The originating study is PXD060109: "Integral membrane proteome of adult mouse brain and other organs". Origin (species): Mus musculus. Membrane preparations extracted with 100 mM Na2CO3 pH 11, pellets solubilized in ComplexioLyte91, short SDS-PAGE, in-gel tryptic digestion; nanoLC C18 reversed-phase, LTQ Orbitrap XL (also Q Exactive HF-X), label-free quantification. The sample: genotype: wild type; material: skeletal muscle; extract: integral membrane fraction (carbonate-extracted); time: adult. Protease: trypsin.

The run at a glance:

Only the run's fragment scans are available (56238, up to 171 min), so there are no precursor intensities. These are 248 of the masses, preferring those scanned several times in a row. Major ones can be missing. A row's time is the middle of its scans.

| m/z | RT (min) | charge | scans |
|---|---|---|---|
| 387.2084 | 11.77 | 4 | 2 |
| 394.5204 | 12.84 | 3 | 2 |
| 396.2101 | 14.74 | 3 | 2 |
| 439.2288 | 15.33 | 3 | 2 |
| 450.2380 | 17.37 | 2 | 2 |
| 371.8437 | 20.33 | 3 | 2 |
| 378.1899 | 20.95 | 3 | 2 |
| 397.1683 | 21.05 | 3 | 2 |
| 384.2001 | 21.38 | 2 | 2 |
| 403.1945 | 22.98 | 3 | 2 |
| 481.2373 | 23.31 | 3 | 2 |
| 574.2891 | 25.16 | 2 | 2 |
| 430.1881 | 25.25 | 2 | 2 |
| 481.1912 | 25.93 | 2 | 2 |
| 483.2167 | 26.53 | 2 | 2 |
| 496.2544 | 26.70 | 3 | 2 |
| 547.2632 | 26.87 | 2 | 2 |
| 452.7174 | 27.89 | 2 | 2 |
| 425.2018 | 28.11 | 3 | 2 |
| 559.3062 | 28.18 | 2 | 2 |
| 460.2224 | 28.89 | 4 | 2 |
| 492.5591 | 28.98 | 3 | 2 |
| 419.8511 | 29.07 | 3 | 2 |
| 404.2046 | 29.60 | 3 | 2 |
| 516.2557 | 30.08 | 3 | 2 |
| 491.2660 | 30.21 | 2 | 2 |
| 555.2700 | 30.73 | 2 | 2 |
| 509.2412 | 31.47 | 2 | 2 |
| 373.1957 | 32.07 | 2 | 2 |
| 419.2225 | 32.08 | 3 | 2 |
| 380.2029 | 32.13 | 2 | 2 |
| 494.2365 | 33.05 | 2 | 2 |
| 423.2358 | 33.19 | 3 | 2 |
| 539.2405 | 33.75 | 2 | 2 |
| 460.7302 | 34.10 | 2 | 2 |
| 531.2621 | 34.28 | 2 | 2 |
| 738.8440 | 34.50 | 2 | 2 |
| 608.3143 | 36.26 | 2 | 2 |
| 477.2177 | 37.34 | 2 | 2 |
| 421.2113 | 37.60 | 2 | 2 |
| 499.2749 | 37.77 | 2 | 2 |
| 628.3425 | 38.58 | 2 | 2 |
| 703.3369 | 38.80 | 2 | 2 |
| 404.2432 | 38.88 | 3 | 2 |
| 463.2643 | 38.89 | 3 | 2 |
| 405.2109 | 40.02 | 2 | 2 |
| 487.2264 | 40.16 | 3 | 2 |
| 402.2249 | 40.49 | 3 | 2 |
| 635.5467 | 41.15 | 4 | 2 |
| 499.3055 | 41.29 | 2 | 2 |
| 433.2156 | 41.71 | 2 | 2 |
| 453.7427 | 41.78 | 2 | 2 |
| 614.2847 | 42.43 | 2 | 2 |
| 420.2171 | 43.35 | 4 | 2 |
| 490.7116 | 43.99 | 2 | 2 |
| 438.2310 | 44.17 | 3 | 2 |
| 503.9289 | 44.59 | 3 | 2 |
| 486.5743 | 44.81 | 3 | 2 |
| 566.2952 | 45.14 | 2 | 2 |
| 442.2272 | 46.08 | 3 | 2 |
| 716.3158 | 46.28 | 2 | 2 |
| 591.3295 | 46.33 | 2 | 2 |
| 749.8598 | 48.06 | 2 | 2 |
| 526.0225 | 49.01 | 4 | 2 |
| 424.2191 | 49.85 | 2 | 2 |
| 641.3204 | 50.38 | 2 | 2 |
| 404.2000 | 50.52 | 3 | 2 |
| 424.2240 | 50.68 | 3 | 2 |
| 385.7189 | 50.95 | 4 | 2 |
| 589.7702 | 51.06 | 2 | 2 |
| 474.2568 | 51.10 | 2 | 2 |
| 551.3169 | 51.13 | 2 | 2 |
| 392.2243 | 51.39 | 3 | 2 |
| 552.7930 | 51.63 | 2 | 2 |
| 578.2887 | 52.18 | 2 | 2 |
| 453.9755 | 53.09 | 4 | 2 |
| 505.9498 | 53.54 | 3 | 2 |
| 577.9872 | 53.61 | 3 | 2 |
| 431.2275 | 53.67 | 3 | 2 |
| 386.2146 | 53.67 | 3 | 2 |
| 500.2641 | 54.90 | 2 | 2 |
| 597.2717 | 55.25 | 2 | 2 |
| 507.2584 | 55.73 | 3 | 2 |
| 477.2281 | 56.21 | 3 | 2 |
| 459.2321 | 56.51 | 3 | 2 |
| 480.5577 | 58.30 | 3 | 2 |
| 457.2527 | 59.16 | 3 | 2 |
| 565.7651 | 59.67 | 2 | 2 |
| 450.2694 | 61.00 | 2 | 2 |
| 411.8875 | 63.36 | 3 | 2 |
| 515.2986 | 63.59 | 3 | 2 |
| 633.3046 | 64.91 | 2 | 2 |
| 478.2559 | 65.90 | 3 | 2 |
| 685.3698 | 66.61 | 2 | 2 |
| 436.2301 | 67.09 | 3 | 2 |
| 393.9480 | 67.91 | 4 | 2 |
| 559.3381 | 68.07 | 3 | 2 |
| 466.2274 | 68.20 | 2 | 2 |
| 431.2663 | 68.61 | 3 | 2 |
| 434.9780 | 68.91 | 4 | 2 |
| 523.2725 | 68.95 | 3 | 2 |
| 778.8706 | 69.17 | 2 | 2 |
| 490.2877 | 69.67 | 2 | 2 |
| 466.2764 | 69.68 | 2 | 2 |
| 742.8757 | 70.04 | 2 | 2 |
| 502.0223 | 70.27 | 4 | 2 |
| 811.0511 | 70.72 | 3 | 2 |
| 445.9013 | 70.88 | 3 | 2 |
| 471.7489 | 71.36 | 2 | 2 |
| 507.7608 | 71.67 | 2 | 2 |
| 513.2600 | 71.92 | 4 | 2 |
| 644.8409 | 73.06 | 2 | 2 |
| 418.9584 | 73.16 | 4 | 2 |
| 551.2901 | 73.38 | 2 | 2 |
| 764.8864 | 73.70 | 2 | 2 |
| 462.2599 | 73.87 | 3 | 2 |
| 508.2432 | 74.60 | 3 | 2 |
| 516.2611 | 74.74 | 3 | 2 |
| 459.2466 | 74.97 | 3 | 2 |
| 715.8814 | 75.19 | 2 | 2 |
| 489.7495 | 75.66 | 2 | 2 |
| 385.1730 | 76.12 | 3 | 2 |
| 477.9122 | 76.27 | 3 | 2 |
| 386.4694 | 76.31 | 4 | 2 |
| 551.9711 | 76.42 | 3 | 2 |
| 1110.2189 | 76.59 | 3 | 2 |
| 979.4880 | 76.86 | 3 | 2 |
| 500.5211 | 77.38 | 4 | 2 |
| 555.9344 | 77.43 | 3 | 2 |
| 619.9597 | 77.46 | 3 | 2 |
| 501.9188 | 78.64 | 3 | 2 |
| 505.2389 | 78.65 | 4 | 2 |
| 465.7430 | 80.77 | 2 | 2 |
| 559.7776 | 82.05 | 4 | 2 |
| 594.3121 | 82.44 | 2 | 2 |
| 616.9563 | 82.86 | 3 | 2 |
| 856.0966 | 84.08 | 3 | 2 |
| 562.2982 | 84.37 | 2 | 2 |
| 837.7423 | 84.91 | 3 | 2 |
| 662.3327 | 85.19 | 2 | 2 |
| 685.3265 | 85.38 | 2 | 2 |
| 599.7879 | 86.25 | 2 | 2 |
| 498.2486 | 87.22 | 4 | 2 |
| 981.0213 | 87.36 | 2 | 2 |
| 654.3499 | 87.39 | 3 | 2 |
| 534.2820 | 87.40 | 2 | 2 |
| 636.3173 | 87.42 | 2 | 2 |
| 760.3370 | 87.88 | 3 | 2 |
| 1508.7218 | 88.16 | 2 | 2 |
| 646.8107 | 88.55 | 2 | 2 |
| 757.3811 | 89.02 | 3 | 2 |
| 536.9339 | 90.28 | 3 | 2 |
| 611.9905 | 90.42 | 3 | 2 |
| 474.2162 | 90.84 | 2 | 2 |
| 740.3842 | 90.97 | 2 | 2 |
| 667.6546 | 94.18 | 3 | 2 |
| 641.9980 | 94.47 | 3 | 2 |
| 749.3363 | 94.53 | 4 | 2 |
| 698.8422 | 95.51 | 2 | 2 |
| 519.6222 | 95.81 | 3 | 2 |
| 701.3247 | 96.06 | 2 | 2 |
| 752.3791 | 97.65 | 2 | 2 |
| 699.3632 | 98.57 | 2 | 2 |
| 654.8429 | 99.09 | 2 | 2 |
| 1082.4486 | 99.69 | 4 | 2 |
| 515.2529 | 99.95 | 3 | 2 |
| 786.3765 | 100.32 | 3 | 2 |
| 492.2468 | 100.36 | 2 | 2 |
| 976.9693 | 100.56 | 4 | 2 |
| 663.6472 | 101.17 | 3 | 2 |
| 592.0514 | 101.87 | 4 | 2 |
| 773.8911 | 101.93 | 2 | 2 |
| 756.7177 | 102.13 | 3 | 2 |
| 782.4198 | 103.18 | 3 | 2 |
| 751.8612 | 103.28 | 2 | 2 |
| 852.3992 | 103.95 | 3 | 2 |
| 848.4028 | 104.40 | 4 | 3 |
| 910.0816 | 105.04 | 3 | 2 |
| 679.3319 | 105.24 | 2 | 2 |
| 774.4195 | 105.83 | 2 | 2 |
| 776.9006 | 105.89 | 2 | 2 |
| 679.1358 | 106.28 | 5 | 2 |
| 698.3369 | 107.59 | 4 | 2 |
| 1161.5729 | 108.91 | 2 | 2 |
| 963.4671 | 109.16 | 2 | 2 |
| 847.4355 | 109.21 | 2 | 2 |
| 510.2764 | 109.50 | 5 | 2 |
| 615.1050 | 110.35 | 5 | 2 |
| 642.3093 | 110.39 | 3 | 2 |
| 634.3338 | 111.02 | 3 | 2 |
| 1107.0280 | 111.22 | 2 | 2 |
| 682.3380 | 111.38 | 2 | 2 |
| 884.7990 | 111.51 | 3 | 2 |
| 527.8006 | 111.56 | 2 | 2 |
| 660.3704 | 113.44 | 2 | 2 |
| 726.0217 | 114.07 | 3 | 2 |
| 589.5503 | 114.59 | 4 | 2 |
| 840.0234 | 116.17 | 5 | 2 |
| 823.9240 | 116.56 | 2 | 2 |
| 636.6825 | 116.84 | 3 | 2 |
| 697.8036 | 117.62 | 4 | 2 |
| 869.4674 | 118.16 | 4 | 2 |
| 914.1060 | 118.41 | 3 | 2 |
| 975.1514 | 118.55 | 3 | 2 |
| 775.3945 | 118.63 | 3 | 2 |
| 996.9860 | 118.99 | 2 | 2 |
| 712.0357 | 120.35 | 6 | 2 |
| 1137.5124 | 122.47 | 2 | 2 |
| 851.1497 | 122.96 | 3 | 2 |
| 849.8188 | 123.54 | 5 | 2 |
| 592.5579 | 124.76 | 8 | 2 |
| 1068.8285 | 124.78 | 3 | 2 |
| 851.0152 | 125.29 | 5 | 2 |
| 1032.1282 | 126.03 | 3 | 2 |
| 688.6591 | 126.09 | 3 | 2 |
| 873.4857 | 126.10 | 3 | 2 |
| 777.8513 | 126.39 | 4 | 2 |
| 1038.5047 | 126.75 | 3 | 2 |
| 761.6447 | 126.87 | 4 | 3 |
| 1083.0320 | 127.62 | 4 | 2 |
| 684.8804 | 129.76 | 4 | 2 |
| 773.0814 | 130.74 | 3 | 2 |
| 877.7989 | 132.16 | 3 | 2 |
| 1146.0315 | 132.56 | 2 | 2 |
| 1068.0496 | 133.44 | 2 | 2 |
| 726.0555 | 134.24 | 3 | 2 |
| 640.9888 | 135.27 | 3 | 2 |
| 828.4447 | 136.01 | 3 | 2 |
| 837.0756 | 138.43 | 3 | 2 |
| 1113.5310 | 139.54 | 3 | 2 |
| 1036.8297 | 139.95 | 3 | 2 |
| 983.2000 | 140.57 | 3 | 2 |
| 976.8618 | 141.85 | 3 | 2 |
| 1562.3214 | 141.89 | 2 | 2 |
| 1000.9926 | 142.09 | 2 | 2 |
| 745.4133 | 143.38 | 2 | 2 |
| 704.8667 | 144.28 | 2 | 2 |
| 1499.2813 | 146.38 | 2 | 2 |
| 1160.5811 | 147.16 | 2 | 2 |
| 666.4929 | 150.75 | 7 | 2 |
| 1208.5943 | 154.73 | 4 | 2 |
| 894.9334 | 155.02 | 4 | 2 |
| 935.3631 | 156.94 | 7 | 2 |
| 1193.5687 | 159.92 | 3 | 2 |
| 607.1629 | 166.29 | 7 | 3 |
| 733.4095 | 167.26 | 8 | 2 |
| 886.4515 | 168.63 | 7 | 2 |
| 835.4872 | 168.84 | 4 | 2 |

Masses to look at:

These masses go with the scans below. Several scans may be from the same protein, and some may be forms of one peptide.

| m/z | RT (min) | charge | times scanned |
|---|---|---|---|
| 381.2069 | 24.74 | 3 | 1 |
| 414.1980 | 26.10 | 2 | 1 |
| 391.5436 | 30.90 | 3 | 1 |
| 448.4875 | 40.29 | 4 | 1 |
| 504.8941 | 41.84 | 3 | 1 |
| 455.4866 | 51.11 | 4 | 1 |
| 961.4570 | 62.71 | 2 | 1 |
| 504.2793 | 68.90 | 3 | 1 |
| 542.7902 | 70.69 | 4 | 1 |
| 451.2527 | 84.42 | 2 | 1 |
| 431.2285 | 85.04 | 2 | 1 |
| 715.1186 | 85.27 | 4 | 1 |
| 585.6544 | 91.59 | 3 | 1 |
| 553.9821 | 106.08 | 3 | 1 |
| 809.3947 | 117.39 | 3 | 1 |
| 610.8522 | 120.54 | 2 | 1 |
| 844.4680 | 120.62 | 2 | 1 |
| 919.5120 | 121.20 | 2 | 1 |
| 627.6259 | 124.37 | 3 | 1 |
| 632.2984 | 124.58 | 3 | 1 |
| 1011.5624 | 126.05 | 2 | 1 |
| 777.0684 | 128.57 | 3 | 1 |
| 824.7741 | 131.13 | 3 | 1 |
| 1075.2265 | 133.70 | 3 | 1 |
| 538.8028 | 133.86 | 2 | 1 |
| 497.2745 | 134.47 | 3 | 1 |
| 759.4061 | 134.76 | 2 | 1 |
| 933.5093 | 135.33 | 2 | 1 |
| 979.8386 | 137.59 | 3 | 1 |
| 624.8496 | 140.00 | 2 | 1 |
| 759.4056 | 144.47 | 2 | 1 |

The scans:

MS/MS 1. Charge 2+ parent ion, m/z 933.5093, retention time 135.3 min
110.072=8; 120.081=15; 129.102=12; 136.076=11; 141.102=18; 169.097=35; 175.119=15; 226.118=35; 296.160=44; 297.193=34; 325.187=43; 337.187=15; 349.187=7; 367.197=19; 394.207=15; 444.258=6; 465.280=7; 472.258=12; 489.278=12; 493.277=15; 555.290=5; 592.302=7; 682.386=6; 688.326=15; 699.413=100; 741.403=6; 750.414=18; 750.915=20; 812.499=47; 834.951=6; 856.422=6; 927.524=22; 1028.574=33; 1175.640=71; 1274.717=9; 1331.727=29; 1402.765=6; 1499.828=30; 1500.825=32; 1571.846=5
Candidate: [Formyl]-VAPAPAGVFTDIPISNIR
Estimated confidence: fairly confident
From: Dihydrolipoyllysine-residue acetyltransferase component of pyruvate dehydrogenase complex, mitochondrial (Dlat, Q8BMF4)
Fragment ions: 120.081 Imm-F | 141.102 int AP-CO | 169.097 int AP | 175.119 y1 | 226.118 int PAG | 296.160 b3 | 325.187 int PAGV | 337.187 int APAP | 349.187 b4-H2O | 367.197 b4 | 394.207 int PAPAG | 472.258 int PAGVF | 489.278 y4 | 493.277 int PAPAGV | 592.302 b7 | 682.386 y6-NH3 | 699.413 y6 | 741.403 y14-H2O^2 | 750.414 y14^2 | 750.915 y14^2 M+1 | 812.499 y7 | 927.524 y8 | 1028.574 y9 | 1175.640 y10 | 1274.717 y11 | 1331.727 y12 | 1402.765 y13 | 1499.828 y14 | 1500.825 y14 M+1

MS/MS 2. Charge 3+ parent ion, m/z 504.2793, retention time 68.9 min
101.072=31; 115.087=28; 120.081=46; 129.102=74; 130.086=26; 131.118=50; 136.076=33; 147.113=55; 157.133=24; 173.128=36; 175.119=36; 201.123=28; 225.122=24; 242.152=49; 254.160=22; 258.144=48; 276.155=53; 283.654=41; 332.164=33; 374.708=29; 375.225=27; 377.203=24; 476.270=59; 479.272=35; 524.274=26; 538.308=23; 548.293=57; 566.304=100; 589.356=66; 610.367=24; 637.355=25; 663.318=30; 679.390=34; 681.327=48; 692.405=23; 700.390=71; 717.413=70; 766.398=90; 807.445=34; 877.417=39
Candidate: DPRPQSLQLTVEK
Estimated confidence: confident
From: C2 domain-containing protein 2 (C2cd2, E9Q3C1)
Fragment ions: 101.072 Imm-Q | 129.102 y1-H2O | 130.086 y1-NH3 | 147.113 y1 | 258.144 y2-H2O | 276.155 y2 | 332.164 b6-H2O^2 | 375.225 y3 | 476.270 y4 | 479.272 int PRPQ | 566.304 int PRPQS | 589.356 y5 | 663.318 b6-H2O | 679.390 int PRPQSL | 681.327 b6 | 700.390 y6-NH3 | 717.413 y6

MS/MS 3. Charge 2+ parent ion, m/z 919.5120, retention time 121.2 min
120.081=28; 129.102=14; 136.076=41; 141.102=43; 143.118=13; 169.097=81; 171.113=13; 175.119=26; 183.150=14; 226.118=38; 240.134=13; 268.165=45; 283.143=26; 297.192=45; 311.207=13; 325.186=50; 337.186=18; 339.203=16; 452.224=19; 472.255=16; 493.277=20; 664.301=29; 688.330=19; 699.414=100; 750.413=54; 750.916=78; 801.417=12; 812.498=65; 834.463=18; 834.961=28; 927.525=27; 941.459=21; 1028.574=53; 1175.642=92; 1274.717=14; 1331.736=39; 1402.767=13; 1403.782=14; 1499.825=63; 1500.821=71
Against scan 1, this peptide measures about 27.99 Da lighter. Recurring here: that scan's y8, y9, y10, y11, y12, y13, y14 and y14^2. Shifted by that mass: that scan's b3 to 268.165, b4 to 339.203.
Candidate: VAPAPAGVFTDIPISNIR
Estimated confidence: confident
From: Dihydrolipoyllysine-residue acetyltransferase component of pyruvate dehydrogenase complex, mitochondrial (Dlat, Q8BMF4)
Fragment ions: 120.081 Imm-F | 141.102 int AP-CO | 143.118 a2 | 169.097 int AP | 171.113 b2 | 175.119 y1 | 226.118 int PAG | 240.134 int APA | 268.165 b3 | 311.207 a4 | 325.186 int PAGV | 337.186 int APAP | 339.203 b4 | 472.255 y4-NH3 | 493.277 int PAPAGV | 699.414 y6 | 750.413 y14^2 | 750.916 y14^2 M+1 | 812.498 y7 | 834.463 y16^2 | 834.961 y16^2 M+1 | 927.525 y8 | 1028.574 y9 | 1175.642 y10 | 1274.717 y11 | 1331.736 y12 | 1402.767 y13 | 1403.782 y13 M+1 | 1499.825 y14 | 1500.821 y14 M+1

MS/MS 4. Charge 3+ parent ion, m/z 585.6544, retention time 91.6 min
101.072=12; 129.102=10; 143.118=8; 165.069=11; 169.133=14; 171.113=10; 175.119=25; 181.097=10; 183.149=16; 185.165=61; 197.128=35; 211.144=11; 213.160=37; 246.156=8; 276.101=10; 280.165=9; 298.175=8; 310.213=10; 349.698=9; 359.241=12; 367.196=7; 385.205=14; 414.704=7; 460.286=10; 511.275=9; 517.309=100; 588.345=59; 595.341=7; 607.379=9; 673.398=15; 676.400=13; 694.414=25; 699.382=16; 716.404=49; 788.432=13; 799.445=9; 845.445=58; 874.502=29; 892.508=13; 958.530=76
Candidate: VPLPSLSPTM[Oxidation]QAGTIAR
Estimated confidence: confident
From: Dihydrolipoyllysine-residue acetyltransferase component of pyruvate dehydrogenase complex, mitochondrial (Dlat, Q8BMF4)
Fragment ions: 101.072 Imm-Q | 169.133 a2 | 175.119 y1 | 183.149 int PL-CO | 197.128 b2 | 211.144 int PL | 246.156 y2 | 276.101 int M[Oxidation]Q | 280.165 int LPS-H2O | 298.175 int LPS | 310.213 b3 | 349.698 y7-H2O^2 | 359.241 y3 | 385.205 int PSLS | 460.286 y4 | 517.309 y5 | 588.345 y6 | 595.341 int PLPSLS | 607.379 b6 | 676.400 b7-H2O | 694.414 b7 | 699.382 y7-NH3 | 716.404 y7 | 799.445 y8-CH4SO | 874.502 b9-H2O | 892.508 b9

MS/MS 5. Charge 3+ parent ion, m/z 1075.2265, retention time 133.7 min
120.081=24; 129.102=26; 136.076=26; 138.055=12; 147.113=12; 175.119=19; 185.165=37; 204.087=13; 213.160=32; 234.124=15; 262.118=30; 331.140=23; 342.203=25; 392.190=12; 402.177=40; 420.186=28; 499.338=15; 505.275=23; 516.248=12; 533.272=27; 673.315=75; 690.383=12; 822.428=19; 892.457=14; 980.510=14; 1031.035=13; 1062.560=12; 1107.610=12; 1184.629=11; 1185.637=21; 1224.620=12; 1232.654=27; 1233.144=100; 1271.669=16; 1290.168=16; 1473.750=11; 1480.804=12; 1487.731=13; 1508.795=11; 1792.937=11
Candidate: NFSAIINPPQAC[Propionamide]ILAIGASEDKLIPADNEK
Estimated confidence: doubtful
From: Dihydrolipoyllysine-residue acetyltransferase component of pyruvate dehydrogenase complex, mitochondrial (Dlat, Q8BMF4), if the peptide is right
Fragment ions: 120.081 Imm-F | 129.102 y1-H2O | 147.113 y1 | 234.124 a2 | 262.118 b2 | 331.140 b3-H2O | 392.190 a4 | 402.177 b4-H2O | 420.186 b4 | 505.275 a5 | 516.248 b5-NH3 | 533.272 b5 | 673.315 y6 | 1062.560 y20-H2O^2 | 1232.654 y23^2 | 1271.669 y11

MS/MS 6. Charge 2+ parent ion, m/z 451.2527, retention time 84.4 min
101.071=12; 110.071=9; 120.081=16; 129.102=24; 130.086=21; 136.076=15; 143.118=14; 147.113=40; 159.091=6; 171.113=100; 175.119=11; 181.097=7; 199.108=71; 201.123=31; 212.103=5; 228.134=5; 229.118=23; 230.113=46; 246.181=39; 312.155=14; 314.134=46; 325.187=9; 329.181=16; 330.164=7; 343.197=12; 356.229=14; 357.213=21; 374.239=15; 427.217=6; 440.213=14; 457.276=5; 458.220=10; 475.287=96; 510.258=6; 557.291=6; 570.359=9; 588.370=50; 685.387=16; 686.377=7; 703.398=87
Candidate: [Formyl]-GIDLTQVK
Estimated confidence: fairly confident
From: Dihydrolipoyllysine-residue acetyltransferase component of pyruvate dehydrogenase complex, mitochondrial (Dlat, Q8BMF4)
Fragment ions: 101.071 Imm-Q | 129.102 y1-H2O | 130.086 y1-NH3 | 147.113 y1 | 171.113 a2 | 181.097 b2-H2O | 199.108 b2 | 201.123 int ID-CO | 212.103 int TQ-H2O | 228.134 int QV | 229.118 int ID | 230.113 int TQ | 246.181 y2 | 312.155 int DLT-H2O | 314.134 b3 | 329.181 int TQV | 330.164 int DLT | 343.197 y6-H2O^2 | 356.229 y3-H2O | 357.213 y3-NH3 | 374.239 y3 | 427.217 b4 | 457.276 y4-H2O | 475.287 y4 | 510.258 b5-H2O | 570.359 y5-H2O | 588.370 y5 | 685.387 y6-H2O | 686.377 y6-NH3 | 703.398 y6

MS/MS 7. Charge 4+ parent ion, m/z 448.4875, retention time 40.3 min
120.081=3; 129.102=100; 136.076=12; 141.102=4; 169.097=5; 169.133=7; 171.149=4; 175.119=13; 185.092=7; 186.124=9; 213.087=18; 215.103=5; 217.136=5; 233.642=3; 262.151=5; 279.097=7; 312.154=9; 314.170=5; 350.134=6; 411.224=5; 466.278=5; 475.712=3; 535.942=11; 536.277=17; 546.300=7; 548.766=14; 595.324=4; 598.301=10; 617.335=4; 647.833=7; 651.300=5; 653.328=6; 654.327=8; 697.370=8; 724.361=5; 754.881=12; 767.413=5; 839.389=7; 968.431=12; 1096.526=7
Candidate: GKPDVVVKEDEEYKR
Estimated confidence: confident
From: Acetyl-CoA acetyltransferase, mitochondrial (Acat1, Q8QZT1)
Fragment ions: 136.076 Imm-Y | 169.097 b2-NH3 | 175.119 y1 | 186.124 b2 | 233.642 y3^2 | 312.154 int PDV | 314.170 int DVV | 411.224 int PDVV | 466.278 y3 | 475.712 y7-H2O^2 | 535.942 y13^3 | 536.277 y13^3 M+1 | 548.766 y8^2 | 595.324 y4 | 598.301 y9^2 | 647.833 y10^2 | 654.327 b12-H2O^2 | 697.370 y11^2 | 724.361 y5 | 754.881 y12^2 | 839.389 y6 | 968.431 y7 | 1096.526 y8

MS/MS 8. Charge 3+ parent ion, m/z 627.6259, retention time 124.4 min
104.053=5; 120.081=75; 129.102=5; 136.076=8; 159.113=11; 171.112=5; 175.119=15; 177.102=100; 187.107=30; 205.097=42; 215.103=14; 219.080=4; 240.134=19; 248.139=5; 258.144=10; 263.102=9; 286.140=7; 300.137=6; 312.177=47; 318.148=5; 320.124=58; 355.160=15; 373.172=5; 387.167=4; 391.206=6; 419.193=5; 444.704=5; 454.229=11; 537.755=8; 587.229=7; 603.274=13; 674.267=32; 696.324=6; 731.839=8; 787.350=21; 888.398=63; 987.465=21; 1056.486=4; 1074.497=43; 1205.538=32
Candidate: GFDVASVMSVTLSC[Carbamidomethyl]DHR
Estimated confidence: confident
From: Dihydrolipoyllysine-residue acetyltransferase component of pyruvate dehydrogenase complex, mitochondrial (Dlat, Q8BMF4)
Fragment ions: 104.053 Imm-M | 120.081 Imm-F | 159.113 int SV-CO | 171.112 int VA | 175.119 y1 | 177.102 a2 | 187.107 int SV | 205.097 b2 | 215.103 int DV | 219.080 int MS | 240.134 int VAS-H2O | 258.144 int VAS | 263.102 int FD | 286.140 int DVA | 300.137 int SVM-H2O | 312.177 y2 | 318.148 int SVM | 320.124 b3 | 373.172 int DVAS | 419.193 b4 | 444.704 y7^2 | 537.755 y9^2 | 587.229 y4 | 603.274 y10^2 | 674.267 y5 | 696.324 y12^2 | 731.839 y13^2 | 787.350 y6 | 888.398 y7 | 987.465 y8 | 1056.486 y9-H2O | 1074.497 y9 | 1205.538 y10

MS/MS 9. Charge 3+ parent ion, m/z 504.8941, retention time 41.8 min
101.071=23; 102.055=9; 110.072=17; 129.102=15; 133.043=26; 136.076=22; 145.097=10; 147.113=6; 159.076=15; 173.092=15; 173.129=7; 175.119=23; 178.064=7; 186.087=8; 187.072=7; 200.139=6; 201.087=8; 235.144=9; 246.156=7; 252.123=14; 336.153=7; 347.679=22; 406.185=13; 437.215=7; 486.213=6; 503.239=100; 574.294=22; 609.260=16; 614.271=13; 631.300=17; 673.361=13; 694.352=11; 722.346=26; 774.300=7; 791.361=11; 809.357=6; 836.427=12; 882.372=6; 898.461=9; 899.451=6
Candidate: AEVHDGLC[Carbamidomethyl]QPC[Carbamidomethyl]AR
Estimated confidence: confident
From: CD209 antigen-like protein D (Cd209d, Q91ZW8)
Fragment ions: 101.071 Imm-Q | 102.055 Imm-E | 110.072 Imm-H | 133.043 Imm-C(cam) | 173.092 a2 | 175.119 y1 | 201.087 b2 | 246.156 y2 | 252.123 y4^2 | 406.185 y3 | 437.215 b4 | 486.213 y4-NH3 | 503.239 y4 | 609.260 b6 | 614.271 y5-NH3 | 631.300 y5 | 694.352 a7 | 722.346 b7 | 774.300 y6-NH3 | 882.372 b8
Likely also present: TAYVGENVR (2+, m/z 504.76): 336.153 b3 | 574.294 y5 | 673.361 y6 | 836.427 y7

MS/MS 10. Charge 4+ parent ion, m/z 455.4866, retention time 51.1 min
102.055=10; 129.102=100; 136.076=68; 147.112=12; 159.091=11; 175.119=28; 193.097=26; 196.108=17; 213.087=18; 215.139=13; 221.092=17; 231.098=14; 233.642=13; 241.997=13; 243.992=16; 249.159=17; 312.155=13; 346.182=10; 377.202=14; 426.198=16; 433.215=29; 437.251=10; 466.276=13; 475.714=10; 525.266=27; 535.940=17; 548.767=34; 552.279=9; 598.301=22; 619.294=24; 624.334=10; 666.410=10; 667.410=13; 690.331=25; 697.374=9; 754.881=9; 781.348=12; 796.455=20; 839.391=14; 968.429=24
Against scan 7, the neutral mass is about 28.00 Da heavier. Recurring here: scan 7's y3^2, y6, y7, y8^2, y9^2, y11^2, y12^2 and y13^3.
Candidate: [Formyl]-GKPDVVVKEDEEYKR
Estimated confidence: fairly confident
From: Acetyl-CoA acetyltransferase, mitochondrial (Acat1, Q8QZT1)
Fragment ions: 102.055 Imm-E | 136.076 Imm-Y | 175.119 y1 | 196.108 b2-H2O | 213.087 int PD | 233.642 y3^2 | 312.155 int PDV | 426.198 b4 | 466.276 y3 | 475.714 y7-H2O^2 | 525.266 b5 | 535.940 y13^3 | 548.767 y8^2 | 598.301 y9^2 | 624.334 b6 | 697.374 y11^2 | 754.881 y12^2 | 839.391 y6 | 968.429 y7

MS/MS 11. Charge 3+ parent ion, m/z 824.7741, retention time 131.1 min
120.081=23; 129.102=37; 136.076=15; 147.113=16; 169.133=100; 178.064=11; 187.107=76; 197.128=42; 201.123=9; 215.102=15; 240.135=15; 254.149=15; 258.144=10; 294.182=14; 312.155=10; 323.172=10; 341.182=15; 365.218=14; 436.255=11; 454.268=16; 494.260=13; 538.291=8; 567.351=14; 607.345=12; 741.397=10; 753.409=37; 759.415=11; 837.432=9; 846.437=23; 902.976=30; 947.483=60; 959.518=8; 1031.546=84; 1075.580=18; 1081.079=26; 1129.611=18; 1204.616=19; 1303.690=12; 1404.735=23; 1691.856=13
Candidate: DVPVGSIIC[Propionamide]ITVEKPQDIEAFK
Estimated confidence: fairly confident
From: Dihydrolipoyllysine-residue acetyltransferase component of pyruvate dehydrogenase complex, mitochondrial (Dlat, Q8BMF4)
Fragment ions: 120.081 Imm-F | 129.102 y1-H2O | 147.113 y1 | 169.133 int VP-CO | 187.107 a2 | 197.128 int VP | 201.123 int SI | 215.102 b2 | 240.135 int EK-H2O | 254.149 int PVG | 258.144 int EK | 294.182 y2 | 312.155 b3 | 341.182 int PVGS | 365.218 y3 | 454.268 int VEKP | 494.260 y4 | 538.291 y9^2 | 567.351 int PVGSII | 607.345 y5 | 753.409 y20^3 | 759.415 y13^2 | 837.432 y14-H2O^2 | 846.437 y14^2 | 902.976 y15^2 | 947.483 y8 | 959.518 y16^2 | 1031.546 y18^2 | 1075.580 y9 | 1081.079 y19^2 | 1129.611 y20^2 | 1204.616 y10 | 1303.690 y11 | 1404.735 y12 | 1691.856 y14

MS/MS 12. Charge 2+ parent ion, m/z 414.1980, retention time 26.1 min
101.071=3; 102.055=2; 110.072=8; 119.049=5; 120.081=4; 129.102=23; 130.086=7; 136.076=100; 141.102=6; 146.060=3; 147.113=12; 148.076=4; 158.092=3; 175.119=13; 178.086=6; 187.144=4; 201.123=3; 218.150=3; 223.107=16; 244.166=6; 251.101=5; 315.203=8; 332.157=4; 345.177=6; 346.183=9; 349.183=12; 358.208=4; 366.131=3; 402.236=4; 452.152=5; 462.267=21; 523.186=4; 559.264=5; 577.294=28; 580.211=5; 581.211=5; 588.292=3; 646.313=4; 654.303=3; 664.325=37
Candidate: YSDISSR
Estimated confidence: confident
From: CD209 antigen-like protein D (Cd209d, Q91ZW8)
Fragment ions: 136.076 Imm-Y | 158.092 y1-NH3 | 175.119 y1 | 201.123 int IS | 223.107 a2 | 251.101 b2 | 332.157 y3-NH3 | 349.183 y3 | 366.131 b3 | 462.267 y4 | 577.294 y5 | 646.313 y6-H2O | 664.325 y6

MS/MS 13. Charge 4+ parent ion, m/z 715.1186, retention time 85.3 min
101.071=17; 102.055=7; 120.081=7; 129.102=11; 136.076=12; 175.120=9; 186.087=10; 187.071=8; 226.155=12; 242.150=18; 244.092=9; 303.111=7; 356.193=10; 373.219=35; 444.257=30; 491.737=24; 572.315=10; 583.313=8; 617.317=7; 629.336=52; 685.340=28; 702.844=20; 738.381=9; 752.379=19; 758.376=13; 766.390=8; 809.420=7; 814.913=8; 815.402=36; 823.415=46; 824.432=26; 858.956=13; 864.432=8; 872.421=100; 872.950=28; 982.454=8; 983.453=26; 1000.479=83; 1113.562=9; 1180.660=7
Candidate: AGIPKEEVKEVYMGNVIQGGEGQAPTR
Estimated confidence: confident
From: Acetyl-CoA acetyltransferase, mitochondrial (Acat1, Q8QZT1)
Fragment ions: 101.071 a2 | 102.055 Imm-E | 136.076 Imm-Y | 175.120 y1 | 186.087 int QG | 187.071 int GE | 226.155 int PK | 242.150 b3 | 244.092 int GGE | 303.111 int MGN | 356.193 y3-NH3 | 373.219 y3 | 444.257 y4 | 491.737 y10-H2O^2 | 572.315 y5 | 629.336 y6 | 758.376 y7 | 766.390 b14^2 | 815.402 y8 | 823.415 b15^2 | 864.432 b16-NH3^2 | 872.421 y9 | 872.950 b16^2 | 983.453 y10-NH3 | 1000.479 y10 | 1113.562 y11 | 1180.660 b11

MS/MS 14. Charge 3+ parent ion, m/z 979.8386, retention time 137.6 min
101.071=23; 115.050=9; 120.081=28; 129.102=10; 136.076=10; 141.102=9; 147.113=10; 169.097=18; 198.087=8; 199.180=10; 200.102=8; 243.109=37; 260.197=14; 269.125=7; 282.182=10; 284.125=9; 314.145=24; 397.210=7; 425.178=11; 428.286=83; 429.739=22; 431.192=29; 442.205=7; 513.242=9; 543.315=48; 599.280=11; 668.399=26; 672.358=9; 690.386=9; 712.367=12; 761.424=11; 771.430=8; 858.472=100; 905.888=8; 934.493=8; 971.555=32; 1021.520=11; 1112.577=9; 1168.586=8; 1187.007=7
Candidate: LISGTEPDSLVLGSVTAEFSYVEPGELK
Estimated confidence: fairly confident
From: C2 domain-containing protein 2 (C2cd2, E9Q3C1)
Fragment ions: 120.081 Imm-F | 129.102 y1-H2O | 136.076 Imm-Y | 147.113 y1 | 199.180 a2 | 260.197 y2 | 284.125 int EPG | 397.210 int PGEL | 543.315 y5 | 672.358 y6 | 771.430 y7 | 934.493 y8 | 1021.520 y9 | 1112.577 b11 | 1168.586 y10
Likely also present: GGQAQATQGYLEDEHAGAHAEEAFFNTILPAFDPALK (4+, m/z 979.47): 115.050 b2 | 243.109 b3 | 314.145 b4 | 428.286 y4 | 442.205 b5 | 513.242 b6 | 690.386 y6 | 761.424 y7 | 858.472 y8 | 971.555 y9

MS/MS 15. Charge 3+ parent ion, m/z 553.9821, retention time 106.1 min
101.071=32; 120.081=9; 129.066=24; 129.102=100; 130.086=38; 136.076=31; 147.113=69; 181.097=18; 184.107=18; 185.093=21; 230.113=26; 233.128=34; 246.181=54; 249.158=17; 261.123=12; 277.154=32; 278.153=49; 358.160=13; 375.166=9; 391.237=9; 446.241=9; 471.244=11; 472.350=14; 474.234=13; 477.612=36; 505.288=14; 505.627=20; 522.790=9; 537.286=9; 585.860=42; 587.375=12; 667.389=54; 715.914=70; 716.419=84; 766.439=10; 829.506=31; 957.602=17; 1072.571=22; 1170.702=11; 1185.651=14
Candidate: GATPYGGVKLEDLIVK
Estimated confidence: confident
From: Acetyl-CoA acetyltransferase, mitochondrial (Acat1, Q8QZT1)
Fragment ions: 101.071 a2 | 129.066 b2 | 129.102 y1-H2O | 130.086 y1-NH3 | 136.076 Imm-Y | 147.113 y1 | 230.113 b3 | 233.128 int PY-CO | 246.181 y2 | 261.123 int PY | 358.160 int LED | 375.166 int PYGG | 471.244 int LEDL | 472.350 y4 | 474.234 int PYGGV | 477.612 y13^3 | 537.286 b11^2 | 585.860 y11^2 | 587.375 y5 | 667.389 y12^2 | 715.914 y13^2 | 716.419 y6 | 766.439 y14^2 | 829.506 y7 | 957.602 y8 | 1170.702 y11

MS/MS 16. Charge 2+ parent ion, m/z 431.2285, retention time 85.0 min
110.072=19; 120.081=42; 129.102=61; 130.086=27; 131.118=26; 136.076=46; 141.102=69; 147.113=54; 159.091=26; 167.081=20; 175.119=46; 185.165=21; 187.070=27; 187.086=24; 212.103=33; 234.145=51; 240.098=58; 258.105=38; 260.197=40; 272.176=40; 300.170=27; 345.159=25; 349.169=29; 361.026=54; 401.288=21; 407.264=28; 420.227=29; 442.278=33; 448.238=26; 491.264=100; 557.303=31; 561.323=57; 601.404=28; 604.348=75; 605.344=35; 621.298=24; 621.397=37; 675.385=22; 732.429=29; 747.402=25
Candidate: [Formyl]-ASALAC[Carbamidomethyl]LK
Estimated confidence: leaning
Other candidates: AS[Formyl]ALAC[Carbamidomethyl]LK (doubtful)
The peaks do not settle the modification site.
From: Dihydrolipoyllysine-residue acetyltransferase component of pyruvate dehydrogenase complex, mitochondrial (Dlat, Q8BMF4)
Fragment ions under the best match: 129.102 y1-H2O | 130.086 y1-NH3 | 147.113 y1 | 187.070 b2 | 240.098 b3-H2O | 258.105 b3 | 260.197 y2 | 345.159 int LAC[Carbamidomethyl] | 420.227 y3 | 491.264 y4 | 604.348 y5 | 675.385 y6

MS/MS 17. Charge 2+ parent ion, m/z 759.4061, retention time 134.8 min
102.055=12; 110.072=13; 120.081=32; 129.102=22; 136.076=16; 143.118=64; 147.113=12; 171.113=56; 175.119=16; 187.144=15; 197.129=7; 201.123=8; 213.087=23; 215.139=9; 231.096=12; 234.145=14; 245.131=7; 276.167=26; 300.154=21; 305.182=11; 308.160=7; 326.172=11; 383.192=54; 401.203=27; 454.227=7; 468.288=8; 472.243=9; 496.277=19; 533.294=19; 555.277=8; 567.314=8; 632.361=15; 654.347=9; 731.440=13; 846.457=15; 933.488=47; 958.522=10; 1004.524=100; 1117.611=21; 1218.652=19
Candidate: GLETIASDVVS[Formyl]LASK
Estimated confidence: fairly confident
From: Dihydrolipoyllysine-residue acetyltransferase component of pyruvate dehydrogenase complex, mitochondrial (Dlat, Q8BMF4)
Fragment ions: 102.055 Imm-E | 129.102 y1-H2O | 143.118 a2 | 147.113 y1 | 171.113 b2 | 187.144 int TI-CO | 197.129 int TI-H2O | 213.087 int ET-H2O | 215.139 int TI | 231.096 int ET | 234.145 y2 | 300.154 b3 | 305.182 y3 | 383.192 b4-H2O | 401.203 b4 | 496.277 b5-H2O | 533.294 y5 | 567.314 b6-H2O | 632.361 y6 | 654.347 b7-H2O | 846.457 y8 | 933.488 y9 | 1004.524 y10 | 1117.611 y11 | 1218.652 y12

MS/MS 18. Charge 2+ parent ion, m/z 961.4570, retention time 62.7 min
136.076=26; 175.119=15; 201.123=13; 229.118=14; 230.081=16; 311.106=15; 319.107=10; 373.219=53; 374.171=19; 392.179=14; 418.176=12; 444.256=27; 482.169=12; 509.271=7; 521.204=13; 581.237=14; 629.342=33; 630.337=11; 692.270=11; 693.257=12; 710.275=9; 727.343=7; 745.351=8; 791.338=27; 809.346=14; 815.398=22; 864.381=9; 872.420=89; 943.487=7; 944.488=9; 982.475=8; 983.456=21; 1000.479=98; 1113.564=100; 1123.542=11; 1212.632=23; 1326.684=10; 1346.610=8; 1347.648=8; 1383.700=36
Relative to scan 13, the neutral mass is about 935.55 Da lighter. Shared peaks include scan 13's y1, y3, y4, y8, y9, y10 and y11.
Candidate: EVYM[Oxidation]GNVIQGGEGQAPTR
Estimated confidence: confident
From: Acetyl-CoA acetyltransferase, mitochondrial (Acat1, Q8QZT1)
Fragment ions: 136.076 Imm-Y | 175.119 y1 | 201.123 a2 | 229.118 b2 | 311.106 int YM[Oxidation] | 319.107 int M[Oxidation]GN | 373.219 y3 | 374.171 b3-H2O | 392.179 b3 | 418.176 int M[Oxidation]GNV | 444.256 y4 | 482.169 int YM[Oxidation]GN | 521.204 b4-H2O | 692.270 b6-H2O | 693.257 b6-NH3 | 710.275 b6 | 745.351 b7-CH4SO | 791.338 b7-H2O | 809.346 b7 | 815.398 y8 | 872.420 y9 | 982.475 y10-H2O | 983.456 y10-NH3 | 1000.479 y10 | 1113.564 y11 | 1212.632 y12 | 1326.684 y13 | 1383.700 y14

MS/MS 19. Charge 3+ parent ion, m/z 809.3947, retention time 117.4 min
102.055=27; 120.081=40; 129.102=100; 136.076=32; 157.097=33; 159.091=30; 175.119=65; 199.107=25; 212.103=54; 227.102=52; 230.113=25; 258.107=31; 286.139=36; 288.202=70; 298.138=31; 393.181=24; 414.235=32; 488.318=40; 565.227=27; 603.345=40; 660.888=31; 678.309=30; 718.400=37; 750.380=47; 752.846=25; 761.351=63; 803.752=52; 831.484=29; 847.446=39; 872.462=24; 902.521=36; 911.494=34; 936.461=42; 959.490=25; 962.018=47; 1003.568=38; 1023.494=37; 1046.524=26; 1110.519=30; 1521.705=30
Candidate: ASALAC[Trioxidation]LKVPEANSSWM[Oxidation]DTVIR
Estimated confidence: fairly confident
From: Dihydrolipoyllysine-residue acetyltransferase component of pyruvate dehydrogenase complex, mitochondrial (Dlat, Q8BMF4)
Fragment ions: 102.055 Imm-E | 159.091 Imm-W | 175.119 y1 | 199.107 int PE-CO | 212.103 b3-H2O | 227.102 int PE | 230.113 b3 | 288.202 y2 | 298.138 int PEA | 393.181 int C[Trioxidation]LK | 414.235 b5 | 488.318 y4 | 565.227 b6 | 603.345 y5 | 678.309 b7 | 750.380 y6 | 752.846 y13-NH3^2 | 761.351 y13^2 | 872.462 y7-CH4SO | 936.461 y7 | 959.490 y8-CH4SO | 1023.494 y8 | 1046.524 y9-CH4SO | 1110.519 y9 | 1521.705 y13

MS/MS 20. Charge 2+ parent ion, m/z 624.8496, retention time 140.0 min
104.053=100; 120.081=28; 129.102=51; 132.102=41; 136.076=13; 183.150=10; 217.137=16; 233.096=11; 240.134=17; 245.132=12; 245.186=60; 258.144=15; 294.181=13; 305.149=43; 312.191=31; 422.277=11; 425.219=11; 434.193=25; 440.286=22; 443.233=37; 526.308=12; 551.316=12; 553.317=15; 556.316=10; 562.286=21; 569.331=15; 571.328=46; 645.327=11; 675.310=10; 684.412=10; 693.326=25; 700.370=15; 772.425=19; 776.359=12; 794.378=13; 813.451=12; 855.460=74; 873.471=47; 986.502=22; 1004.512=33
Candidate: [Formyl]-YLEKPITMLL
Estimated confidence: fairly confident
From: Dihydrolipoyllysine-residue acetyltransferase component of pyruvate dehydrogenase complex, mitochondrial (Dlat, Q8BMF4)
Fragment ions: 104.053 Imm-M | 132.102 y1 | 136.076 Imm-Y | 217.137 int ML-CO | 233.096 int TM | 240.134 int EK-H2O | 245.132 int ML | 245.186 y2 | 258.144 int EK | 294.181 int PIT-H2O | 305.149 b2 | 312.191 int PIT | 434.193 b3 | 440.286 int KPIT | 443.233 int PITM | 556.316 int PITML | 562.286 b4 | 772.425 b6 | 855.460 b7-H2O | 873.471 b7 | 986.502 b8-H2O | 1004.512 b8

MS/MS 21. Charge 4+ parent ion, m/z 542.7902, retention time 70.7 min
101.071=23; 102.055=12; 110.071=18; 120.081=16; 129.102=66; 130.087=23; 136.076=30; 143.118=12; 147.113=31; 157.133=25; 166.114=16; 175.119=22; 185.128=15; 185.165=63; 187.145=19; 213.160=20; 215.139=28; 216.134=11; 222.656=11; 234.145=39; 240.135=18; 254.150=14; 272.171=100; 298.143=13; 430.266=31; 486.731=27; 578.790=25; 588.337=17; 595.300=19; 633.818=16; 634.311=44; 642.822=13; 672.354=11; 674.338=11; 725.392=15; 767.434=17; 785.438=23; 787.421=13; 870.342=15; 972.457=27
Candidate: VIEKDISVQAISC[Carbamidomethyl]HSAPVSK
Estimated confidence: confident
From: C2 domain-containing protein 2 (C2cd2, E9Q3C1)
Fragment ions: 101.071 Imm-Q | 102.055 Imm-E | 110.071 Imm-H | 129.102 y1-H2O | 130.087 y1-NH3 | 147.113 y1 | 157.133 int AI-CO | 185.128 int AI | 185.165 a2 | 213.160 b2 | 216.134 y2-H2O | 234.145 y2 | 430.266 y4 | 486.731 y9^2 | 578.790 y11^2 | 588.337 y6 | 633.818 y12-H2O^2 | 634.311 y12-NH3^2 | 642.822 y12^2 | 725.392 y7 | 767.434 b7-H2O | 785.438 b7 | 972.457 y9

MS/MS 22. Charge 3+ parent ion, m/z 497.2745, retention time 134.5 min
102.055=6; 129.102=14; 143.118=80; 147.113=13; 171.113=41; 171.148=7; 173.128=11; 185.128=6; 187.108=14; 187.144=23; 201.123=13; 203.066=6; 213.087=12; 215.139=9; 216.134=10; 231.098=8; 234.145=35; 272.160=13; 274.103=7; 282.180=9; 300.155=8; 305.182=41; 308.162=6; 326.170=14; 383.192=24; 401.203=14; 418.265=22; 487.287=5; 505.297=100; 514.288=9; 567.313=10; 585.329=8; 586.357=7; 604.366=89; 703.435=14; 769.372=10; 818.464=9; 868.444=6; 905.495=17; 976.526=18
Relative to scan 17, the neutral mass is about 28.00 Da lighter. The peaks in common include scan 17's b2, b3, b4, y1, y2 and y3. Moved by the same mass: that scan's y5 to 505.297, y6 to 604.366, y8 to 818.464, y9 to 905.495, y10 to 976.526.
Candidate: GLETIASDVVSLASK
Estimated confidence: confident
From: Dihydrolipoyllysine-residue acetyltransferase component of pyruvate dehydrogenase complex, mitochondrial (Dlat, Q8BMF4)
Fragment ions: 102.055 Imm-E | 129.102 y1-H2O | 143.118 a2 | 147.113 y1 | 171.113 b2 | 185.128 int IA | 187.108 int VS | 187.144 int TI-CO | 201.123 y4-NH3^2 | 203.066 int SD | 213.087 int ET-H2O | 215.139 int TI | 216.134 y2-H2O | 231.098 int ET | 234.145 y2 | 272.160 a3 | 274.103 int ASD | 300.155 b3 | 305.182 y3 | 383.192 b4-H2O | 401.203 b4 | 418.265 y4 | 487.287 y5-H2O | 505.297 y5 | 514.288 b5 | 567.313 b6-H2O | 585.329 b6 | 586.357 y6-H2O | 604.366 y6 | 703.435 y7 | 769.372 b8-H2O | 818.464 y8 | 868.444 b9-H2O | 905.495 y9 | 976.526 y10

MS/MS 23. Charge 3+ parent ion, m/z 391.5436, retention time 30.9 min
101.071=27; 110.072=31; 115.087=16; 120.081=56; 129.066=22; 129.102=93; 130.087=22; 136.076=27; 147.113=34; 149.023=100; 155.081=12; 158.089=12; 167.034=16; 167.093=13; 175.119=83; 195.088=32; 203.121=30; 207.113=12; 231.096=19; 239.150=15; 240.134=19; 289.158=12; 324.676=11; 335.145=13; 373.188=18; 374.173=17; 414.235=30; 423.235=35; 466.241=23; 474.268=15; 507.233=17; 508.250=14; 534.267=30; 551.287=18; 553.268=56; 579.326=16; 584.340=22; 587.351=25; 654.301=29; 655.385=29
Candidate: KQPNGPQTFR
Estimated confidence: fairly confident
From: C2 domain-containing protein 2 (C2cd2, E9Q3C1)
Fragment ions: 101.071 Imm-Q | 120.081 b2-H2O^2 | 175.119 y1 | 239.150 b2-H2O | 240.134 b2-NH3 | 324.676 y5^2 | 423.235 y3 | 508.250 b5-NH3 | 534.267 y4-NH3 | 551.287 y4

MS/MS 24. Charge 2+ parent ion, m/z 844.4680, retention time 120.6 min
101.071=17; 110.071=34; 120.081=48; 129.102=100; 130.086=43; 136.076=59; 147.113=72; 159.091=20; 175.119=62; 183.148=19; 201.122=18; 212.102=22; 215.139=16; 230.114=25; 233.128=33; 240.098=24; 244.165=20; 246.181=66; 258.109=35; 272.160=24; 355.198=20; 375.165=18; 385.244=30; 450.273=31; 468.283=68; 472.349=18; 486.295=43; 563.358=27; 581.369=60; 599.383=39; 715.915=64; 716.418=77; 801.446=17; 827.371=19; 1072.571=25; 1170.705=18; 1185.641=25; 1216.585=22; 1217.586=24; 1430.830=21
Candidate: [Formyl]-GATPYGGVKLEDLIVK
Estimated confidence: doubtful
From: Acetyl-CoA acetyltransferase, mitochondrial (Acat1, Q8QZT1), if the peptide is right
Fragment ions: 129.102 y1-H2O | 130.086 y1-NH3 | 136.076 Imm-Y | 147.113 y1 | 230.114 a3 | 240.098 b3-H2O | 246.181 y2 | 258.109 b3 | 375.165 int PYGG | 472.349 y4 | 715.915 y13^2 | 716.418 y6 | 1170.705 y11 | 1216.585 b12 | 1217.586 b12 M+1 | 1430.830 y13

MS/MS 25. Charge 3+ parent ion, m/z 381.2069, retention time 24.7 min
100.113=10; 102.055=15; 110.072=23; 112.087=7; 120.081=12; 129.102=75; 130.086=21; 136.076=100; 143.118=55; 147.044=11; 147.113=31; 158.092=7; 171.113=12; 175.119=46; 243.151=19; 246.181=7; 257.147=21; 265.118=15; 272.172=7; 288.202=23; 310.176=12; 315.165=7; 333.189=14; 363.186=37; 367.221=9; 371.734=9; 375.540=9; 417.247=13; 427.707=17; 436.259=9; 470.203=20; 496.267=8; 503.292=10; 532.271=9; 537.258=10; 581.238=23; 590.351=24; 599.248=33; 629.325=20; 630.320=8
Candidate: RRAEPDELR
Estimated confidence: confident
From: C2 domain-containing protein 2 (C2cd2, E9Q3C1)
Fragment ions: 102.055 Imm-E | 112.087 Imm-R-NH3 | 158.092 y1-NH3 | 175.119 y1 | 257.147 b4^2 | 288.202 y2 | 315.165 y5^2 | 363.186 b6^2 | 367.221 b3-NH3 | 417.247 y3 | 427.707 b7^2 | 532.271 y4 | 629.325 y5

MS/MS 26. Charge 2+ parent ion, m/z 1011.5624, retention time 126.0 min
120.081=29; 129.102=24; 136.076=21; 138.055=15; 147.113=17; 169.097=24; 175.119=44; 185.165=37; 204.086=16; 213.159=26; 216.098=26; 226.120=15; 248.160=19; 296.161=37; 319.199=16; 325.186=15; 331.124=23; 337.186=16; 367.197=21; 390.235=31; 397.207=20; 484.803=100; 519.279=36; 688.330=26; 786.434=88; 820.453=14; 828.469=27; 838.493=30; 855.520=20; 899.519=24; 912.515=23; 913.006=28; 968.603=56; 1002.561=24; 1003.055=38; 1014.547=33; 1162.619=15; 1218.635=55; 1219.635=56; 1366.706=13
Candidate: [Formyl]-VAPAPAGVFTDIPISNIRR
Estimated confidence: tentative
From: Dihydrolipoyllysine-residue acetyltransferase component of pyruvate dehydrogenase complex, mitochondrial (Dlat, Q8BMF4), if the peptide is right
Fragment ions: 120.081 Imm-F | 175.119 y1 | 226.120 int PAG | 296.161 b3 | 325.186 int PAGV | 337.186 int APAP | 367.197 b4 | 828.469 y15^2 | 838.493 y7-NH3 | 855.520 y7 | 912.515 y17^2 | 968.603 y8 | 1002.561 precursor-H2O^2 | 1003.055 precursor-NH3^2

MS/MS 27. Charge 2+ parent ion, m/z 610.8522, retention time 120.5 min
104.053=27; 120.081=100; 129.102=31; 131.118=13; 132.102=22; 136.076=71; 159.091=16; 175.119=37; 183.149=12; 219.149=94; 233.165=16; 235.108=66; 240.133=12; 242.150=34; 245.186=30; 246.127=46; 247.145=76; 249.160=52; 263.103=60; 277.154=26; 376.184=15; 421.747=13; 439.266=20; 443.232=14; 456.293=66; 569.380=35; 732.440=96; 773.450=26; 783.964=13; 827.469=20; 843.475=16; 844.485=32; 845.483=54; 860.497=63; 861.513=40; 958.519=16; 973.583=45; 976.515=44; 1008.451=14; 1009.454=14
Relative to scan 20, this peptide measures about 27.99 Da lighter. Recurring here: that scan's y1 and y2. Moved by the same mass: scan 20's b2 to 277.154, b7 to 845.483, b8 to 976.515.
Candidate: YLEKPITMLL
Estimated confidence: fairly confident
From: Dihydrolipoyllysine-residue acetyltransferase component of pyruvate dehydrogenase complex, mitochondrial (Dlat, Q8BMF4)
Fragment ions: 104.053 Imm-M | 132.102 y1 | 136.076 Imm-Y | 245.186 y2 | 249.160 a2 | 277.154 b2 | 443.232 int PITM | 827.469 b7-H2O | 845.483 b7 | 976.515 b8
Likely also present: VFLQYLPAIR (2+, m/z 610.36): 175.119 y1 | 247.145 b2 | 456.293 y4 | 569.380 y5 | 732.440 y6 | 860.497 y7 | 973.583 y8

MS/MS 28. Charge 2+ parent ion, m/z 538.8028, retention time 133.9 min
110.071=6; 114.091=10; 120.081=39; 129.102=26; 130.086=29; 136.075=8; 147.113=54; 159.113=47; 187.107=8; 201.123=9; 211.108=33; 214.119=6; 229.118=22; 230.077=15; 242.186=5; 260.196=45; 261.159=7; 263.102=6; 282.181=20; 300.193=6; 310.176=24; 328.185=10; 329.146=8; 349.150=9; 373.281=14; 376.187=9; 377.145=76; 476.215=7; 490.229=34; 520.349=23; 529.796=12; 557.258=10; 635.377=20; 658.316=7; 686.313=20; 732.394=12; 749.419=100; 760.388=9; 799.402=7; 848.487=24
Candidate: [Formyl]-ISVNDFIIK
Estimated confidence: leaning
Other candidates: IS[Formyl]VNDFIIK (doubtful)
The peaks do not settle the modification site.
From: Dihydrolipoyllysine-residue acetyltransferase component of pyruvate dehydrogenase complex, mitochondrial (Dlat, Q8BMF4)
Fragment ions under the best match: 114.091 a1 | 120.081 Imm-F | 129.102 y1-H2O | 130.086 y1-NH3 | 147.113 y1 | 159.113 int SV-CO | 187.107 int SV | 201.123 a2 | 211.108 b2-H2O | 214.119 int VN | 229.118 b2 | 230.077 int ND | 242.186 y2-H2O | 260.196 y2 | 261.159 int FI | 263.102 int DF | 300.193 a3 | 310.176 b3-H2O | 328.185 b3 | 329.146 int VND | 373.281 y3 | 376.187 int DFI | 377.145 int NDF | 476.215 int VNDF | 490.229 int NDFI | 520.349 y4 | 529.796 precursor-H2O^2 | 557.258 b5 | 635.377 y5 | 686.313 b6-H2O | 732.394 y6-NH3 | 749.419 y6 | 799.402 b7-H2O | 848.487 y7

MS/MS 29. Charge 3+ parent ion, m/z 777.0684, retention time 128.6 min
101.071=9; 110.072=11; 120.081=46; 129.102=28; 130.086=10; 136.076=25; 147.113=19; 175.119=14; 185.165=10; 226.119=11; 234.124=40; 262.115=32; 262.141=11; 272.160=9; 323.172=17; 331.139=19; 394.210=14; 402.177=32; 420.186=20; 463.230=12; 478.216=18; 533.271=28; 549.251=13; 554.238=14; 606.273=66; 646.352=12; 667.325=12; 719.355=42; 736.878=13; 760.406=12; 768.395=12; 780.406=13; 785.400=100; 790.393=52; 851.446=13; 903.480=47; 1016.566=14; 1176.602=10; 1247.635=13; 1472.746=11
Candidate: NFSAIINPPQAC[Carbamidomethyl]ILAIGASEDK
Estimated confidence: confident
From: Dihydrolipoyllysine-residue acetyltransferase component of pyruvate dehydrogenase complex, mitochondrial (Dlat, Q8BMF4)
Fragment ions: 101.071 Imm-Q | 120.081 Imm-F | 129.102 y1-H2O | 130.086 y1-NH3 | 147.113 y1 | 226.119 int PQ | 234.124 a2 | 262.115 b2 | 262.141 y2 | 272.160 int SAI | 323.172 int PPQ | 331.139 b3-H2O | 394.210 int PPQA | 402.177 b4-H2O | 420.186 b4 | 478.216 y4 | 533.271 b5 | 549.251 y5 | 554.238 int PPQAC[Carbamidomethyl] | 606.273 y6 | 646.352 b6 | 667.325 int PPQAC[Carbamidomethyl]I | 719.355 y7 | 736.878 y14^2 | 760.406 b7 | 785.400 y15^2 | 790.393 y8 | 903.480 y9 | 1016.566 y10 | 1176.602 y11 | 1247.635 y12 | 1472.746 y14

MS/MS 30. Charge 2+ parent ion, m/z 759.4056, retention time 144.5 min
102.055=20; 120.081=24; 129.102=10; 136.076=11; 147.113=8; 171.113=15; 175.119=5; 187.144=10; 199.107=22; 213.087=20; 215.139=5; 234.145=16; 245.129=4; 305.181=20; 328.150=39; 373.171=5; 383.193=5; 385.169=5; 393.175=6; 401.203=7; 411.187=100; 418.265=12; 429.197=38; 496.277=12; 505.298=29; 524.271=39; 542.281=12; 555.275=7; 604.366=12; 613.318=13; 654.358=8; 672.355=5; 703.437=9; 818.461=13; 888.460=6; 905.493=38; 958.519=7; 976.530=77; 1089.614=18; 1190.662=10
The same precursor as scan 17, but 10 min later. A modification may sit on another residue here, which would move the fragments between the two sites. Recurring here: that scan's y1, y2 and y3.
Candidate: [Formyl]-GLETIASDVVSLASK
Estimated confidence: fairly confident
From: Dihydrolipoyllysine-residue acetyltransferase component of pyruvate dehydrogenase complex, mitochondrial (Dlat, Q8BMF4)
Fragment ions: 102.055 Imm-E | 129.102 y1-H2O | 147.113 y1 | 171.113 a2 | 187.144 int TI-CO | 199.107 b2 | 215.139 int TI | 234.145 y2 | 305.181 y3 | 328.150 b3 | 373.171 int ASDV | 401.203 a4 | 411.187 b4-H2O | 418.265 y4 | 429.197 b4 | 505.298 y5 | 524.271 b5-H2O | 542.281 b5 | 604.366 y6 | 613.318 b6 | 703.437 y7 | 818.461 y8 | 888.460 y9-NH3 | 905.493 y9 | 958.519 y10-H2O | 976.530 y10 | 1089.614 y11 | 1190.662 y12

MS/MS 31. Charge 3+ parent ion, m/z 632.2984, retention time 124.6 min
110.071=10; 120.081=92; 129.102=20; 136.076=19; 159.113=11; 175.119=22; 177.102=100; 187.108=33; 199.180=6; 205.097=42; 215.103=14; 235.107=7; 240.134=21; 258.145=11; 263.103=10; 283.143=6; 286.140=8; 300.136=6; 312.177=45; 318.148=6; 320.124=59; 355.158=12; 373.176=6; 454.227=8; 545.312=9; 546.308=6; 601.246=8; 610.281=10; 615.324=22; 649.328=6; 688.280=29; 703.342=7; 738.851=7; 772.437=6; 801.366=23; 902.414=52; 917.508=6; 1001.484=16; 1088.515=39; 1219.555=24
Relative to scan 8, this peptide measures about 14.02 Da heavier. Shared peaks include scan 8's b2, b3, y1 and y2. Shifted by that mass: scan 8's y4 to 601.246, y5 to 688.280, y6 to 801.366, y7 to 902.414, y8 to 1001.484.
Candidate: GFDVASVMSVTLSC[Propionamide]DHR
Estimated confidence: leaning
From: Dihydrolipoyllysine-residue acetyltransferase component of pyruvate dehydrogenase complex, mitochondrial (Dlat, Q8BMF4), if the peptide is right
Fragment ions: 110.071 Imm-H | 120.081 Imm-F | 159.113 int SV-CO | 175.119 y1 | 177.102 a2 | 187.108 int SV | 205.097 b2 | 215.103 int DV | 235.107 int FD-CO | 240.134 int VAS-H2O | 258.145 int VAS | 263.103 int FD | 286.140 int DVA | 300.136 int SVM-H2O | 312.177 y2 | 318.148 int SVM | 320.124 b3 | 601.246 y4 | 610.281 y10^2 | 688.280 y5 | 738.851 y13^2 | 801.366 y6 | 902.414 y7 | 1001.484 y8 | 1088.515 y9 | 1219.555 y10

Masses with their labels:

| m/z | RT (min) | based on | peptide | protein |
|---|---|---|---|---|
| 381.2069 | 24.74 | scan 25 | RRAEPDELR | C2cd2 |
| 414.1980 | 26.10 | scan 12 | YSDISSR | Cd209d |
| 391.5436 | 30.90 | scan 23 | KQPNGPQTFR | C2cd2 |
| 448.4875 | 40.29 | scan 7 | GKPDVVVKEDEEYKR | Acat1 |
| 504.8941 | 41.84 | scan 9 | AEVHDGLC[Carbamidomethyl]QPC[Carbamidomethyl]AR | Cd209d |
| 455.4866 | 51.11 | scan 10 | [Formyl]-GKPDVVVKEDEEYKR | Acat1 |
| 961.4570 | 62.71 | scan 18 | EVYM[Oxidation]GNVIQGGEGQAPTR | Acat1 |
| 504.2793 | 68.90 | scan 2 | DPRPQSLQLTVEK | C2cd2 |
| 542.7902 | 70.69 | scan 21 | VIEKDISVQAISC[Carbamidomethyl]HSAPVSK | C2cd2 |
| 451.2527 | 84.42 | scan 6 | [Formyl]-GIDLTQVK | Dlat |
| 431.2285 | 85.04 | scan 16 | [Formyl]-ASALAC[Carbamidomethyl]LK (site uncertain) | Dlat |
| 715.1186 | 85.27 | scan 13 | AGIPKEEVKEVYMGNVIQGGEGQAPTR | Acat1 |
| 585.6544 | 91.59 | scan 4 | VPLPSLSPTM[Oxidation]QAGTIAR | Dlat |
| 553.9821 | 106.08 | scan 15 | GATPYGGVKLEDLIVK | Acat1 |
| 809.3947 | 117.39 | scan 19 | ASALAC[Trioxidation]LKVPEANSSWM[Oxidation]DTVIR | Dlat |
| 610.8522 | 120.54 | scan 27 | YLEKPITMLL | Dlat |
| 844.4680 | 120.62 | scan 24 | [Formyl]-GATPYGGVKLEDLIVK (only a guess) | Acat1, if the peptide is right |
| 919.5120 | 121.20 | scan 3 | VAPAPAGVFTDIPISNIR | Dlat |
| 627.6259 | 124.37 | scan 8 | GFDVASVMSVTLSC[Carbamidomethyl]DHR | Dlat |
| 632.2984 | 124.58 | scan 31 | GFDVASVMSVTLSC[Propionamide]DHR (uncertain) | Dlat, if the peptide is right |
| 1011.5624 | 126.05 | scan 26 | [Formyl]-VAPAPAGVFTDIPISNIRR (only a guess) | Dlat, if the peptide is right |
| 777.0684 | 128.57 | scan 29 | NFSAIINPPQAC[Carbamidomethyl]ILAIGASEDK | Dlat |
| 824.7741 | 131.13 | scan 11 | DVPVGSIIC[Propionamide]ITVEKPQDIEAFK | Dlat |
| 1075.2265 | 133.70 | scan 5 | NFSAIINPPQAC[Propionamide]ILAIGASEDKLIPADNEK (only a guess) | Dlat, if the peptide is right |
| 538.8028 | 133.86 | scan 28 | [Formyl]-ISVNDFIIK (site uncertain) | Dlat |
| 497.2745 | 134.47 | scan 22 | GLETIASDVVSLASK | Dlat |
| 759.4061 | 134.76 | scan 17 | GLETIASDVVS[Formyl]LASK | Dlat |
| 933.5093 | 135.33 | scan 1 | [Formyl]-VAPAPAGVFTDIPISNIR | Dlat |
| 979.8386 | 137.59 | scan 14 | LISGTEPDSLVLGSVTAEFSYVEPGELK | C2cd2 |
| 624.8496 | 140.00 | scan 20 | [Formyl]-YLEKPITMLL | Dlat |
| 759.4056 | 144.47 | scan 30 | [Formyl]-GLETIASDVVSLASK | Dlat |

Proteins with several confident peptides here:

- Scans 1, 3, 4, 6, 8, 11, 16, 17, 19, 20, 22, 27, 28, 29 and 30: 11 peptides of Dihydrolipoyllysine-residue acetyltransferase component of pyruvate dehydrogenase complex, mitochondrial (Dlat, Q8BMF4). These scans cover residues 93-109, 155-176, 364-371, 407-424, 469-499, 528-542, 570-591, 600-616 and 633-642 of its 642 residues. Scans 5, 26 and 31 may belong here too.
- Scans 2, 14, 21, 23 and 25: 5 peptides of C2 domain-containing protein 2 (C2cd2, E9Q3C1). These scans cover residues 42-50, 97-109, 349-386 and 446-465 of its 696 residues.
- Scans 7, 10, 13, 15 and 18: 4 peptides of Acetyl-CoA acetyltransferase, mitochondrial (Acat1, Q8QZT1). These scans cover residues 76-102, 163-178 and 241-255 of its 424 residues. Scan 24 may belong here too.
- Scans 9 and 12: 2 peptides of CD209 antigen-like protein D (Cd209d, Q91ZW8). These scans cover residues 27-33 and 96-108 of its 237 residues.